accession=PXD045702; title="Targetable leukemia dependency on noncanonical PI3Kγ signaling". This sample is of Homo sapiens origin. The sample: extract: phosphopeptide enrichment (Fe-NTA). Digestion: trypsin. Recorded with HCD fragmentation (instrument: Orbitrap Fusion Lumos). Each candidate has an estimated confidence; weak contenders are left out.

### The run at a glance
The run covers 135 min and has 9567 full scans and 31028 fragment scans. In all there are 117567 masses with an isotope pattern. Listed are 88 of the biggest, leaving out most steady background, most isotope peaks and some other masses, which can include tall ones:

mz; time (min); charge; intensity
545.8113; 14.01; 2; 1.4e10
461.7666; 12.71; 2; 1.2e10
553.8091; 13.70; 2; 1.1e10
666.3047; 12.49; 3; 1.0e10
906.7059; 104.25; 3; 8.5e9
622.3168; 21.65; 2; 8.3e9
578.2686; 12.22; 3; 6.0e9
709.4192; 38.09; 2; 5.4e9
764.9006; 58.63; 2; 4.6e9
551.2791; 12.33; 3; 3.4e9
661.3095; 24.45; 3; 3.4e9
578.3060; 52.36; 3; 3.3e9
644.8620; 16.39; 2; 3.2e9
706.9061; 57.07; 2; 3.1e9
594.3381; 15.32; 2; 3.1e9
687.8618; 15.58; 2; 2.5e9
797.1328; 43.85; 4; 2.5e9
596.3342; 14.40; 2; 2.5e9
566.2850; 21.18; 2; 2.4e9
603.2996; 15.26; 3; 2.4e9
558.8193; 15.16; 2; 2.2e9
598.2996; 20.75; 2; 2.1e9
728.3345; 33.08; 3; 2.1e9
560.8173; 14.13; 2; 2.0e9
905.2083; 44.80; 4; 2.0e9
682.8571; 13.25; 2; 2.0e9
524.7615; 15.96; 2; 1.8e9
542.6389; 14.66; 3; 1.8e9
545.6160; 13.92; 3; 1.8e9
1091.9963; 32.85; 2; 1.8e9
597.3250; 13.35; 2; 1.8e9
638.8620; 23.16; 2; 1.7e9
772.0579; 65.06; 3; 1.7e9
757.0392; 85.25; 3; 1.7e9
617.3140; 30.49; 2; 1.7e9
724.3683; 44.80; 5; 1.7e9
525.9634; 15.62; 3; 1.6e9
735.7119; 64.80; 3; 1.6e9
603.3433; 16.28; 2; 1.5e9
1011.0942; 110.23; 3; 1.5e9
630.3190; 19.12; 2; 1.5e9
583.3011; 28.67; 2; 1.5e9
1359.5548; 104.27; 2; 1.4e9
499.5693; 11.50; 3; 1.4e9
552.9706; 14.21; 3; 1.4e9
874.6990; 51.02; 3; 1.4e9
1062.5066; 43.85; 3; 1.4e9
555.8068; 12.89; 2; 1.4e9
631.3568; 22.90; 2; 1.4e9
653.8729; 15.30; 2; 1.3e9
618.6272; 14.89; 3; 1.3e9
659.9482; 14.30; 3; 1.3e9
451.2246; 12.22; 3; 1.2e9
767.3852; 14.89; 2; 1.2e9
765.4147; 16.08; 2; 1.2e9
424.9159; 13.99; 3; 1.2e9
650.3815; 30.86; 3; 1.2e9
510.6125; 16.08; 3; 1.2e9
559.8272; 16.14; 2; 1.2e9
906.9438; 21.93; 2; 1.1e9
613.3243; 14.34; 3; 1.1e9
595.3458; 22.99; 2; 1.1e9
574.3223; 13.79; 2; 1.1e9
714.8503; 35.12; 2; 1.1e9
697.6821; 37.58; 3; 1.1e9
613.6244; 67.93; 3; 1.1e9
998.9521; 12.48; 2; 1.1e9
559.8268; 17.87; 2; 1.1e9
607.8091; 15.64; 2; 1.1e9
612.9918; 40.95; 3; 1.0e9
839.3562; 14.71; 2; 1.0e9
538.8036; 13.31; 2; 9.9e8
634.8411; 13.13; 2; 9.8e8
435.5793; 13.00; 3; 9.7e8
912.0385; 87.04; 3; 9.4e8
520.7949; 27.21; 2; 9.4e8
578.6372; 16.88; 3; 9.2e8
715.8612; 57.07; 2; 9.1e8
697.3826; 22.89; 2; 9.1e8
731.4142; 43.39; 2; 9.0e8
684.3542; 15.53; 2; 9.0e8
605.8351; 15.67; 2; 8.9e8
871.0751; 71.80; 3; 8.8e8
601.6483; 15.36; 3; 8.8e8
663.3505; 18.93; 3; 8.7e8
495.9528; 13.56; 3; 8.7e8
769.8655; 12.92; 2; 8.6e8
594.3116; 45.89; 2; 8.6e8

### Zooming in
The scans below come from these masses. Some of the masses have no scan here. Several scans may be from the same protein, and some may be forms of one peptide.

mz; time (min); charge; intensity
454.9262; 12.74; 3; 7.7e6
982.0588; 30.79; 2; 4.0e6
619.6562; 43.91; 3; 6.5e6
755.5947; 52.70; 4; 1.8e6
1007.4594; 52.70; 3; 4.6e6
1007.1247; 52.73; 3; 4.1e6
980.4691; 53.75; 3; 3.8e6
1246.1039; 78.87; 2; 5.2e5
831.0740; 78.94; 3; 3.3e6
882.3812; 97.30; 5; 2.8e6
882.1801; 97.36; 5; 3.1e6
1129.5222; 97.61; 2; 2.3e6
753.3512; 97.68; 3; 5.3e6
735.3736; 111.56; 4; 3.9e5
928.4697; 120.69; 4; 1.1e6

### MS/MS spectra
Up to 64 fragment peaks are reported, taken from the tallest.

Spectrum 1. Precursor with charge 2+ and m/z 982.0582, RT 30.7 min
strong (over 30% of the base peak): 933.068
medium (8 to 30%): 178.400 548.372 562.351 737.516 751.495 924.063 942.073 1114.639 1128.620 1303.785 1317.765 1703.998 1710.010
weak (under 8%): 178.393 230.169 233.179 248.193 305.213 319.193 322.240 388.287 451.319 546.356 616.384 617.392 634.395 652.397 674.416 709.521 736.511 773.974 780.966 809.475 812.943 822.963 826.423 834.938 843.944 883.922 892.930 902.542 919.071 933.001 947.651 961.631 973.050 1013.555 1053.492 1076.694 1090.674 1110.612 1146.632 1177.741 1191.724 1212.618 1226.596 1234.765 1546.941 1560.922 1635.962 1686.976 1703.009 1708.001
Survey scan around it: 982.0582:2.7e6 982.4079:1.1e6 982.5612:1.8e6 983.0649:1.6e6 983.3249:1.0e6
Identified fragments: -
Candidates: no reliable match

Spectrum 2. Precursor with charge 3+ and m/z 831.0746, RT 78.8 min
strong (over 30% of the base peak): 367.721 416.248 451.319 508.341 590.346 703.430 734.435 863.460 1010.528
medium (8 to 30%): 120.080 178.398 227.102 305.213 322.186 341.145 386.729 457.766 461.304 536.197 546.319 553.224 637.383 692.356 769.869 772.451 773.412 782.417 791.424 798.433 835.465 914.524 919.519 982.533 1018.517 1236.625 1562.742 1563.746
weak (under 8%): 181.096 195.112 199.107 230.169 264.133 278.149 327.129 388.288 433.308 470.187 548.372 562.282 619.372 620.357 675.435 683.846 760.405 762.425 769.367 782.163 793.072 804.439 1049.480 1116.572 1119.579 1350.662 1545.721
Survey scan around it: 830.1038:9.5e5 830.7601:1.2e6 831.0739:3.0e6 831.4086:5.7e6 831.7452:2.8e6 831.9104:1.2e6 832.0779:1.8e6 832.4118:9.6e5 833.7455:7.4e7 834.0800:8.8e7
Identified fragments:
| m/z | ion |
|---|---|
| 451.319 | y1 +K[TMTpro] |
| 508.341 | y2 +G |
| 637.383 | y3 +E |
| 734.435 | y4 +P |
| 367.721 | y4(2+) |
| 416.248 | y5(2+) +P |
| 461.304 | b2 +[TMTpro]-GV |
| 590.346 | b3 +E |
| 703.430 | b4 +L |
| 863.460 | b5 +C[Carbamidomethyl] |
| 1010.528 | b6 +F |
| 1236.625 | b8 +PE |
| 1350.662 | b9 +N |
| 619.372 | y3-H2O |
| 620.357 | y3-NH3 |
| 914.524 | y6-H3PO4 |
| 457.766 | y6-H3PO4(2+) |
| 692.356 | y10-H3PO4(2+) |
| 1562.742 | b11-H3PO4 |
| 433.308 | a2 |
| 675.435 | a4 |
| 835.465 | a5 |
| 982.533 | a6 |
| 195.112 | internal PP |
| 199.107 | internal PE-CO |
| 227.102 | internal PE |
| 341.145 | internal PEN |
| 470.187 | internal PENE |
| 120.080 | immonium F |
| 305.213 | tag ion |
| 1563.746 | b11-H3PO4 M+1 |
Candidates:
  [TMTpro]-GVELC[Carbamidomethyl]FPENET[Phospho]PPEGK[TMTpro] (prob. 99%)

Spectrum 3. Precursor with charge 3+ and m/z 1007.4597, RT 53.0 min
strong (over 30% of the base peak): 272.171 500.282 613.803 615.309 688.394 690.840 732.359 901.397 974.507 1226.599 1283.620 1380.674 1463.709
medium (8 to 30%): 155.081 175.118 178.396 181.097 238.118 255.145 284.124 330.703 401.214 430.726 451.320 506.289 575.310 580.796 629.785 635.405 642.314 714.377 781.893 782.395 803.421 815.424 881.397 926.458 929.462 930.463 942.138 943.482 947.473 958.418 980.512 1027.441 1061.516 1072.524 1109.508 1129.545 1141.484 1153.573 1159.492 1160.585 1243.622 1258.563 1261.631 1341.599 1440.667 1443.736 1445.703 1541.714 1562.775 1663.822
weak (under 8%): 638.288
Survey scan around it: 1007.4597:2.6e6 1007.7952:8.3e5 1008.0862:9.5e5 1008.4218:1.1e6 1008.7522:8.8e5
Identified fragments:
| m/z | ion |
|---|---|
| 175.118 | y1 +R |
| 272.171 | y2 +P |
| 401.214 | y3 +E |
| 500.282 | y4 +V |
| 615.309 | y5 +D |
| 714.377 | y6 +V |
| 815.424 | y7 +T |
| 943.482 | y8 +Q |
| 1072.524 | y9 +E |
| 1129.545 | y10 +G |
| 1226.599 | y11 +P |
| 613.803 | y11(2+) |
| 1283.620 | y12 +G |
| 642.314 | y12(2+) |
| 1380.674 | y13 +P |
| 690.840 | y13(2+) |
| 881.397 | y16(2+) +TVT[Phospho] |
| 506.289 | b2 +[TMTpro]-SN |
| 901.397 | b5 +S[Phospho]ID |
| 958.418 | b6 +G |
| 1159.492 | b8 +SN |
| 1258.563 | b9 +V |
| 255.145 | y2-NH3 |
| 926.458 | y8-NH3 |
| 1463.709 | y14-H3PO4 |
| 732.359 | y14-H3PO4(2+) |
| 1562.775 | y15-H3PO4 |
| 781.893 | y15-H3PO4(2+) |
| 1663.822 | y16-H3PO4 |
| 575.310 | b3-H3PO4 |
| 688.394 | b4-H3PO4 |
| 803.421 | b5-H3PO4 |
| 947.473 | b7-H3PO4 |
| 1027.441 | b7-H2O |
| 1061.516 | b8-H3PO4 |
| 1141.484 | b8-H2O |
| 1160.585 | b9-H3PO4 |
| 1261.631 | b10-H3PO4 |
| 1341.599 | b10-H2O |
| 1440.667 | b11-H2O |
| 1541.714 | b12-H3PO4 |
| 155.081 | internal PG |
| 284.124 | internal PGE |
| 782.395 | y15-H3PO4(2+) M+1 |
Candidates:
  [TMTpro]-SNS[Phospho]IDGSNVTVT[Phospho]PGPGEQTVDVEPR as its M+1 isotope (prob. 90%)
  [TMTpro]-S[Phospho]NSIDGSNVTVT[Phospho]PGPGEQTVDVEPR as its M+1 isotope (prob. 10%)

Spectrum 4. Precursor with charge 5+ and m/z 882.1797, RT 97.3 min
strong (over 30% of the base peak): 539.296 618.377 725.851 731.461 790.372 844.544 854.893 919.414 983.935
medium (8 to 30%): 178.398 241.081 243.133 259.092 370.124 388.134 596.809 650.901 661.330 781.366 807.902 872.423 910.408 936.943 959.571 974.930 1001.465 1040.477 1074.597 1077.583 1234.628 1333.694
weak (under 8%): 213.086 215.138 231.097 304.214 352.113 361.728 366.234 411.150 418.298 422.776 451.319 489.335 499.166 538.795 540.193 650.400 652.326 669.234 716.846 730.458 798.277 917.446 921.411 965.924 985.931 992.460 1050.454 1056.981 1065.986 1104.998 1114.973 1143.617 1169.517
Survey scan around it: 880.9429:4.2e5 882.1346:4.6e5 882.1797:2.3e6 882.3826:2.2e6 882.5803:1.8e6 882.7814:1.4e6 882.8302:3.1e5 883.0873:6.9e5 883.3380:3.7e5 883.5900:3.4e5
Identified fragments:
| m/z | ion |
|---|---|
| 451.319 | y1 +K[TMTpro] |
| 304.214 | y2(2+) +R |
| 361.728 | y3(2+) +D |
| 1077.583 | y6 +PEE |
| 539.296 | y6(2+) |
| 596.809 | y7(2+) +D |
| 661.330 | y8(2+) +E |
| 725.851 | y9(2+) +E |
| 790.372 | y10(2+) +E |
| 854.893 | y11(2+) +E |
| 919.414 | y12(2+) +E |
| 983.935 | y13(2+) +E |
| 1040.477 | y14(2+) +L |
| 1104.998 | y15(2+) +E |
| 1169.517 | y16(2+) +E |
| 418.298 | b1 +[TMTpro]-L |
| 489.335 | b2 +A |
| 618.377 | b3 +E |
| 731.461 | b4 +I |
| 844.544 | b5 +I |
| 959.571 | b6 +D |
| 1074.597 | b7 +D |
| 1234.628 | b8 +C[Carbamidomethyl] |
| 1333.694 | b9 +V |
| 652.326 | y8-H2O(2+) |
| 716.846 | y9-H2O(2+) |
| 781.366 | y10-H2O(2+) |
| 910.408 | y12-H2O(2+) |
| 974.930 | y13-H2O(2+) |
| 213.086 | internal DP |
| 215.138 | internal EI-CO |
| 231.097 | internal EE-CO |
| 241.081 | internal EE-H2O |
| 243.133 | internal EI |
| 259.092 | internal EE |
| 370.124 | internal EEE-H2O |
| 388.134 | internal EEE |
Candidates:
  [TMTpro]-LAEIIDDC[Carbamidomethyl]VT[Phospho]S[Phospho]EEEEELEEEEEEDPEEDRK[TMTpro] as its M+1 isotope (prob. 99%)

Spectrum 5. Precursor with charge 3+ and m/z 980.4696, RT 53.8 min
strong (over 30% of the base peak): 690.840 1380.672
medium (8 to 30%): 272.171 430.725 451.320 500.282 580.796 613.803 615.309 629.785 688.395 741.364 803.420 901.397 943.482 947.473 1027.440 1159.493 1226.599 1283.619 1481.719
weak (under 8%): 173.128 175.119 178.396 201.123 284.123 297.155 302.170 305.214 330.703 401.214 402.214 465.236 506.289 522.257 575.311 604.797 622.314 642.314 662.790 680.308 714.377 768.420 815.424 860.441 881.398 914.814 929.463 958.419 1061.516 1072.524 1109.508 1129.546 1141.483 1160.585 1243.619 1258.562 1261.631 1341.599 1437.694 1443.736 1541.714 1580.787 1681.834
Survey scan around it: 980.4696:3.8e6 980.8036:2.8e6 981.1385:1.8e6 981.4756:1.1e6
Identified fragments:
| m/z | ion |
|---|---|
| 175.119 | y1 +R |
| 272.171 | y2 +P |
| 401.214 | y3 +E |
| 500.282 | y4 +V |
| 615.309 | y5 +D |
| 714.377 | y6 +V |
| 815.424 | y7 +T |
| 943.482 | y8 +Q |
| 1072.524 | y9 +E |
| 1129.546 | y10 +G |
| 1226.599 | y11 +P |
| 613.803 | y11(2+) |
| 1283.619 | y12 +G |
| 642.314 | y12(2+) |
| 1380.672 | y13 +P |
| 690.840 | y13(2+) |
| 1481.719 | y14 +T |
| 741.364 | y14(2+) |
| 1580.787 | y15 +V |
| 1681.834 | y16 +T |
| 506.289 | b2 +[TMTpro]-SN |
| 901.397 | b5 +S[Phospho]ID |
| 958.419 | b6 +G |
| 1159.493 | b8 +SN |
| 1258.562 | b9 +V |
| 604.797 | y11-H2O(2+) |
| 575.311 | b3-H3PO4 |
| 688.395 | b4-H3PO4 |
| 803.420 | b5-H3PO4 |
| 860.441 | b6-H3PO4 |
| 947.473 | b7-H3PO4 |
| 1027.440 | b7-H2O |
| 1061.516 | b8-H3PO4 |
| 1141.483 | b8-H2O |
| 1160.585 | b9-H3PO4 |
| 1261.631 | b10-H3PO4 |
| 1341.599 | b10-H2O |
| 1541.714 | b12-H2O |
| 173.128 | internal VT-CO |
| 201.123 | internal VT |
| 284.123 | internal PGE |
| 302.170 | internal TVT |
| 305.214 | tag ion |
Candidates:
  [TMTpro]-SNS[Phospho]IDGSNVTVTPGPGEQTVDVEPR (prob. 95%)
  [TMTpro]-S[Phospho]NSIDGSNVTVTPGPGEQTVDVEPR (prob. 5%)

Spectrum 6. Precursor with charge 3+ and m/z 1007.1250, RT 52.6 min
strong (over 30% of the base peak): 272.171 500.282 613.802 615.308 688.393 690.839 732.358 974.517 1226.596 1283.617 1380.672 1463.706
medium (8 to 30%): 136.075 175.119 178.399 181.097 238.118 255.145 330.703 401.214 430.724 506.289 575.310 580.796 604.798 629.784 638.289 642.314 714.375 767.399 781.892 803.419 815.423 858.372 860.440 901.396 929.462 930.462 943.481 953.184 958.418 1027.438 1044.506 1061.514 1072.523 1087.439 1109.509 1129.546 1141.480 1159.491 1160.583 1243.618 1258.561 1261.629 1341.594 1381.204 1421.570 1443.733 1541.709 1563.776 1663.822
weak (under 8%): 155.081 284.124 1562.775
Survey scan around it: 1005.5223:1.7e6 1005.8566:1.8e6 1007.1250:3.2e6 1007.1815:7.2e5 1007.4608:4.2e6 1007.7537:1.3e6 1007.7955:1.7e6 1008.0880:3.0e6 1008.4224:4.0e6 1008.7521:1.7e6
Against scan 5, the neutral mass is about 79.97 Da heavier. Recurring here: that scan's y9, y10, y11, y11(2+), y12, y12(2+), y13 and y13(2+).
Identified fragments:
| m/z | ion |
|---|---|
| 175.119 | y1 +R |
| 272.171 | y2 +P |
| 401.214 | y3 +E |
| 500.282 | y4 +V |
| 615.308 | y5 +D |
| 714.375 | y6 +V |
| 815.423 | y7 +T |
| 943.481 | y8 +Q |
| 1072.523 | y9 +E |
| 1129.546 | y10 +G |
| 1226.596 | y11 +P |
| 613.802 | y11(2+) |
| 1283.617 | y12 +G |
| 642.314 | y12(2+) |
| 1380.672 | y13 +P |
| 690.839 | y13(2+) |
| 506.289 | b2 +[TMTpro]-SN |
| 901.396 | b5 +S[Phospho]ID |
| 958.418 | b6 +G |
| 1159.491 | b8 +SN |
| 1258.561 | b9 +V |
| 255.145 | y2-NH3 |
| 604.798 | y11-H2O(2+) |
| 1463.706 | y14-H3PO4 |
| 732.358 | y14-H3PO4(2+) |
| 1562.775 | y15-H3PO4 |
| 781.892 | y15-H3PO4(2+) |
| 1663.822 | y16-H3PO4 |
| 575.310 | b3-H3PO4 |
| 688.393 | b4-H3PO4 |
| 803.419 | b5-H3PO4 |
| 860.440 | b6-H3PO4 |
| 1027.438 | b7-H2O |
| 1061.514 | b8-H3PO4 |
| 1141.480 | b8-H2O |
| 1160.583 | b9-H3PO4 |
| 1261.629 | b10-H3PO4 |
| 1341.594 | b10-H2O |
| 1541.709 | b12-H3PO4 |
| 155.081 | internal PG |
| 284.124 | internal PGE |
| 1563.776 | y15-H3PO4 M+1 |
Candidates:
  [TMTpro]-SNS[Phospho]IDGSNVTVT[Phospho]PGPGEQTVDVEPR (prob. 85%)
  [TMTpro]-S[Phospho]NSIDGSNVTVT[Phospho]PGPGEQTVDVEPR (prob. 15%)
Further peaks fit a co-eluting peptide: [TMTpro]-GAYGGGYGGYDDYNGYNDGYGFGSDR/3 at m/z 1007.75, with y6 638.289, b6 767.399, y8 858.372, b7 930.462, b9 1044.506, y10 1087.439, y13 1421.570

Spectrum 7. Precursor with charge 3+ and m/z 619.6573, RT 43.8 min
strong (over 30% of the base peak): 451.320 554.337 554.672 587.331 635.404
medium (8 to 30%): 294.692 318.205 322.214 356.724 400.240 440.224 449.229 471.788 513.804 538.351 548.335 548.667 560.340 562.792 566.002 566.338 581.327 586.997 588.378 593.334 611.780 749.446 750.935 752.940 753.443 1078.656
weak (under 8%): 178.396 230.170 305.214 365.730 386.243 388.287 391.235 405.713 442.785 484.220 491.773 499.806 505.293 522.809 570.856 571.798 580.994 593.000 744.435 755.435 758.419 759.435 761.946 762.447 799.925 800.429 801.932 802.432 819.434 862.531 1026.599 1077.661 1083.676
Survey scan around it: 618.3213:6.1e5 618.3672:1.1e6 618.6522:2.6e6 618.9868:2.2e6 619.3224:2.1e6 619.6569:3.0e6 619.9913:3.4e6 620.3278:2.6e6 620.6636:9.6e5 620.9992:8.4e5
Identified fragments:
| m/z | ion |
|---|---|
| 451.320 | y1 +K[TMTpro] |
| 538.351 | y2 +S |
| 635.404 | y3 +P |
| 318.205 | y3(2+) |
| 749.446 | y4 +N |
| 862.531 | y5 +L |
| 611.780 | b7(2+) |
| 322.214 | b3-H3PO4(2+) |
| 365.730 | b4-H3PO4(2+) |
| 405.713 | b4-H2O(2+) |
| 449.229 | b5-H3PO4(2+) |
| 562.792 | b7-H3PO4(2+) |
| 586.997 | p-H3PO4(3+) |
| 305.214 | tag ion |
| 587.331 | p-H3PO4(3+) M+1 |
Candidates:
  [TMTpro]-RLS[Phospho]SS[Phospho]LNPSK[TMTpro] (prob. 55%)
  [TMTpro]-RLS[Phospho]S[Phospho]SLNPSK[TMTpro] (prob. 35%)

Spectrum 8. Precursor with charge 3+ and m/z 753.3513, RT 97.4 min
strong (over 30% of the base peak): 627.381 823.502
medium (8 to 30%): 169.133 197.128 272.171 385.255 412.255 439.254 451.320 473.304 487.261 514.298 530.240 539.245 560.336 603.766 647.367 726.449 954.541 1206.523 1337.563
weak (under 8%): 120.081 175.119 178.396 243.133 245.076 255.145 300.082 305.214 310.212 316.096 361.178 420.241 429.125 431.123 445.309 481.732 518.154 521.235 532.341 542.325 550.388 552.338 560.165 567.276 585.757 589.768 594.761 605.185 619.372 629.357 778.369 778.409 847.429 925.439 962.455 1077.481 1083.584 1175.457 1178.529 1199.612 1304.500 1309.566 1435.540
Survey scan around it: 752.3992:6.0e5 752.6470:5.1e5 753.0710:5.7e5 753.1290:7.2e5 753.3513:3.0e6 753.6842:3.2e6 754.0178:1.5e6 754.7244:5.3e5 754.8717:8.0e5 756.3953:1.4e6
Identified fragments:
| m/z | ion |
|---|---|
| 175.119 | y1 +R |
| 272.171 | y2 +P |
| 385.255 | y3 +I |
| 514.298 | y4 +E |
| 627.381 | y5 +L |
| 726.449 | y6 +V |
| 823.502 | y7 +P |
| 412.255 | y7(2+) |
| 954.541 | y8 +M |
| 1083.584 | y9 +E |
| 473.304 | b2 +[TMTpro]-PA |
| 560.336 | b3 +S |
| 647.367 | b4 +S |
| 778.409 | b5 +M |
| 1175.457 | b8 +S[Phospho]DD |
| 1304.500 | b9 +E |
| 1435.540 | b10 +M |
| 255.145 | y2-NH3 |
| 542.325 | b3-H2O |
| 629.357 | b4-H2O |
| 847.429 | b6-H3PO4 |
| 962.455 | b7-H3PO4 |
| 1077.481 | b8-H3PO4 |
| 1206.523 | b9-H3PO4 |
| 1337.563 | b10-H3PO4 |
| 445.309 | a2 |
| 532.341 | a3 |
| 619.372 | a4 |
| 169.133 | internal PV-CO |
| 197.128 | internal PV |
| 243.133 | internal LE |
| 245.076 | internal DE |
| 310.212 | internal PVL |
| 439.254 | internal PVLE |
| 552.338 | internal PVLEI |
| 305.214 | tag ion |
Candidates:
  [TMTpro]-PASSMS[Phospho]DDEMPVLEIPR (prob. 99%)

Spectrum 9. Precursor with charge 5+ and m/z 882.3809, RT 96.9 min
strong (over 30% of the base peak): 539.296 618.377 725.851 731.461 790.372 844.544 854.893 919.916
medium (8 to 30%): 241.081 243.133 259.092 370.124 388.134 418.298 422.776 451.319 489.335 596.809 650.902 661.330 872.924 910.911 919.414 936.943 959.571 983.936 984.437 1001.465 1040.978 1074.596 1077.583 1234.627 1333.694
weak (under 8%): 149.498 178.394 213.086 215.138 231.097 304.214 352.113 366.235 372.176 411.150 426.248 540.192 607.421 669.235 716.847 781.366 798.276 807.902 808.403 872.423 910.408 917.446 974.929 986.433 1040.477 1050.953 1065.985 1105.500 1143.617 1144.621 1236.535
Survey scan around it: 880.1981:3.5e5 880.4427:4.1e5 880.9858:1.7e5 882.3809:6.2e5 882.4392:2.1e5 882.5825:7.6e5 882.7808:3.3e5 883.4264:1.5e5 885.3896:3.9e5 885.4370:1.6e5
Identified fragments:
| m/z | ion |
|---|---|
| 451.319 | y1 +K[TMTpro] |
| 607.421 | y2 +R |
| 304.214 | y2(2+) |
| 426.248 | y4(2+) +ED |
| 1077.583 | y6 +PE |
| 539.296 | y6(2+) |
| 596.809 | y7(2+) +D |
| 661.330 | y8(2+) +E |
| 725.851 | y9(2+) +E |
| 790.372 | y10(2+) +E |
| 854.893 | y11(2+) +E |
| 919.414 | y12(2+) +E |
| 983.936 | y13(2+) +E |
| 1040.477 | y14(2+) +L |
| 418.298 | b1 +[TMTpro]-L |
| 489.335 | b2 +A |
| 618.377 | b3 +E |
| 731.461 | b4 +I |
| 844.544 | b5 +I |
| 959.571 | b6 +D |
| 1074.596 | b7 +D |
| 1234.627 | b8 +C[Carbamidomethyl] |
| 1333.694 | b9 +V |
| 716.847 | y9-H2O(2+) |
| 781.366 | y10-H2O(2+) |
| 910.408 | y12-H2O(2+) |
| 974.929 | y13-H2O(2+) |
| 213.086 | internal DP |
| 215.138 | internal EI-CO |
| 231.097 | internal EE-CO |
| 241.081 | internal EE-H2O |
| 243.133 | internal EI |
| 259.092 | internal EE |
| 370.124 | internal EEE-H2O |
| 372.176 | internal EEL |
| 388.134 | internal EEE |
| 910.911 | y12-H2O(2+) M+1 |
| 919.916 | y12(2+) M+1 |
| 984.437 | y13(2+) M+1 |
| 1040.978 | y14(2+) M+1 |
Candidates:
  [TMTpro]-LAEIIDDC[Carbamidomethyl]VT[Phospho]S[Phospho]EEEEELEEEEEEDPEEDRK[TMTpro] as its M+2 isotope (prob. 99%)

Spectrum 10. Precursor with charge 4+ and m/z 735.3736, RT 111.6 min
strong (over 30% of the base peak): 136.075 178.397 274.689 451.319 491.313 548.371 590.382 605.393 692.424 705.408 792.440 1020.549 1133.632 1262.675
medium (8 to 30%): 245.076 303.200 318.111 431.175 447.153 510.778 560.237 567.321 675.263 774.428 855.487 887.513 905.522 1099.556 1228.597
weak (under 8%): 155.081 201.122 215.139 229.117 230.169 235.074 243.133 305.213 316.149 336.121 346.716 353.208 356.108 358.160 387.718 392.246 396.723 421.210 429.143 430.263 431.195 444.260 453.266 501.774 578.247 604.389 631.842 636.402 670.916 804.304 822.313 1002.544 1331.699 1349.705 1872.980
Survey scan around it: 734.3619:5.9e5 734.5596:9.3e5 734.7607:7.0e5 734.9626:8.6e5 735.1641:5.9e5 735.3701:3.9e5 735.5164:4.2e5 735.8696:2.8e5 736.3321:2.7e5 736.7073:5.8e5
Identified fragments:
| m/z | ion |
|---|---|
| 451.319 | y1 +K[TMTpro] |
| 548.371 | y2 +P |
| 274.689 | y2(2+) |
| 605.393 | y3 +G |
| 303.200 | y3(2+) |
| 692.424 | y4 +S |
| 346.716 | y4(2+) |
| 855.487 | y5 +Y |
| 1099.556 | y7 +DE |
| 1228.597 | y8 +E |
| 392.246 | b1 +[TMTpro]-S |
| 491.313 | b2 +V |
| 590.382 | b3 +V |
| 705.408 | b4 +D |
| 792.440 | b5 +S |
| 905.522 | b6 +L |
| 1020.549 | b7 +D |
| 1133.632 | b8 +I |
| 1262.675 | b9 +E |
| 1349.705 | b10 +S |
| 774.428 | b5-H2O |
| 887.513 | b6-H2O |
| 1002.544 | b7-H2O |
| 1331.699 | b10-H2O |
| 155.081 | internal GP |
| 201.122 | internal SL |
| 215.139 | internal TI |
| 229.117 | internal LD |
| 235.074 | internal SM[Oxidation] |
| 243.133 | internal IE |
| 245.076 | internal ED |
| 316.149 | internal DSL |
| 318.111 | internal SM[Oxidation]T-H2O |
| 336.121 | internal SM[Oxidation]T |
| 358.160 | internal DIE |
| 431.175 | internal DSLD |
| 136.075 | immonium Y |
| 305.213 | tag ion |
Candidates:
  [TMTpro]-SVVDSLDIESM[Oxidation]TIEDEYSGPK[TMTpro] (prob. 99%)

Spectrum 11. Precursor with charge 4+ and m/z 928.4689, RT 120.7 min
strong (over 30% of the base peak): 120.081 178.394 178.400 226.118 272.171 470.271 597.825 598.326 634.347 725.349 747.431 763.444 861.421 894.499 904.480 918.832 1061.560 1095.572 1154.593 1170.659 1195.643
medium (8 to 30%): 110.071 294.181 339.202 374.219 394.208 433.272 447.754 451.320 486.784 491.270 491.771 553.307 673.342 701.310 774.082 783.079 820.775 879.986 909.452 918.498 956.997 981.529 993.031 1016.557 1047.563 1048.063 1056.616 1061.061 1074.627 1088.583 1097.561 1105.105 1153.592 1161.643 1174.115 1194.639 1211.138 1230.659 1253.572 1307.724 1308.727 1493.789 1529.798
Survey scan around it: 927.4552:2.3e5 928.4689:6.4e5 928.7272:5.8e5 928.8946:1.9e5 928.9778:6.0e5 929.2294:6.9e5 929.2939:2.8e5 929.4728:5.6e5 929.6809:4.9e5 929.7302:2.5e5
Identified fragments:
| m/z | ion |
|---|---|
| 272.171 | y2 +PR |
| 470.271 | y4 +PT |
| 861.421 | y7 +PLT[Phospho] |
| 433.272 | b1 +[TMTpro]-Q |
| 634.347 | b4 +GSG |
| 747.431 | b5 +L |
| 894.499 | b6 +F |
| 981.529 | b7 +S |
| 1095.572 | b8 +N |
| 1194.639 | b9 +V |
| 1307.724 | b10 +L |
| 1061.061 | b19(2+) |
| 553.307 | y5-H3PO4 |
| 763.444 | y7-H3PO4 |
| 1154.593 | y10-H3PO4 |
| 1153.592 | y22-H3PO4(2+) |
| 226.118 | internal PQ |
| 339.202 | internal PQL |
| 110.071 | immonium H |
| 120.081 | immonium F |
| 1195.643 | b9 M+1 |
| 1308.727 | b10 M+1 |
Candidates:
  [TMTpro]-QGSGLFSNVLISGHGPGAHPQLPLT[Phospho]PLT[Phospho]PTPR (prob. 85%)

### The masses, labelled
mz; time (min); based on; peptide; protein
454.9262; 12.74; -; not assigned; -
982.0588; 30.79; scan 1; not assigned; -
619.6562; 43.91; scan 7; [TMTpro]-RLS[Phospho]SS[Phospho]LNPSK[TMTpro] (site uncertain); ATR
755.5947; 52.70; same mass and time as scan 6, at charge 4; [TMTpro]-SNS[Phospho]IDGSNVTVT[Phospho]PGPGEQTVDVEPR (site uncertain); TRERF1
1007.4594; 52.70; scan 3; [TMTpro]-SNS[Phospho]IDGSNVTVT[Phospho]PGPGEQTVDVEPR as its M+1 isotope (site uncertain); TRERF1
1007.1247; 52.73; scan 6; [TMTpro]-SNS[Phospho]IDGSNVTVT[Phospho]PGPGEQTVDVEPR (site uncertain); TRERF1
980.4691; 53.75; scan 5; [TMTpro]-SNS[Phospho]IDGSNVTVTPGPGEQTVDVEPR (site uncertain); TRERF1
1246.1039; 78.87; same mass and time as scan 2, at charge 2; [TMTpro]-GVELC[Carbamidomethyl]FPENET[Phospho]PPEGK[TMTpro]; ATR
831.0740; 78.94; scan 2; [TMTpro]-GVELC[Carbamidomethyl]FPENET[Phospho]PPEGK[TMTpro]; ATR
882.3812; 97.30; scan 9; [TMTpro]-LAEIIDDC[Carbamidomethyl]VT[Phospho]S[Phospho]EEEEELEEEEEEDPEEDRK[TMTpro] as its M+2 isotope; TRERF1
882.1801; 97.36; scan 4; [TMTpro]-LAEIIDDC[Carbamidomethyl]VT[Phospho]S[Phospho]EEEEELEEEEEEDPEEDRK[TMTpro] as its M+1 isotope; TRERF1
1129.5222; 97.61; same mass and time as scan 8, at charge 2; [TMTpro]-PASSMS[Phospho]DDEMPVLEIPR; TRERF1
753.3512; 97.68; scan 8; [TMTpro]-PASSMS[Phospho]DDEMPVLEIPR; TRERF1
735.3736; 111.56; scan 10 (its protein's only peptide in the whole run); [TMTpro]-SVVDSLDIESM[Oxidation]TIEDEYSGPK[TMTpro]; PPP5C (rests on one peptide)
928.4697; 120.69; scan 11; [TMTpro]-QGSGLFSNVLISGHGPGAHPQLPLT[Phospho]PLT[Phospho]PTPR; TRERF1

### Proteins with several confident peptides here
- Scans 2 and 7: 2 peptides of Serine/threonine-protein kinase ATR (ATR, Q13535). These scans cover residues 433-442 and 1979-1994 of its 2644 residues.
- Scans 3, 4, 5, 6, 8, 9 and 11: 4 peptides of Transcriptional-regulating factor 1 (TRERF1, Q96PN7). These scans cover residues 616-632, 719-750, 756-780 and 945-974 of its 1200 residues.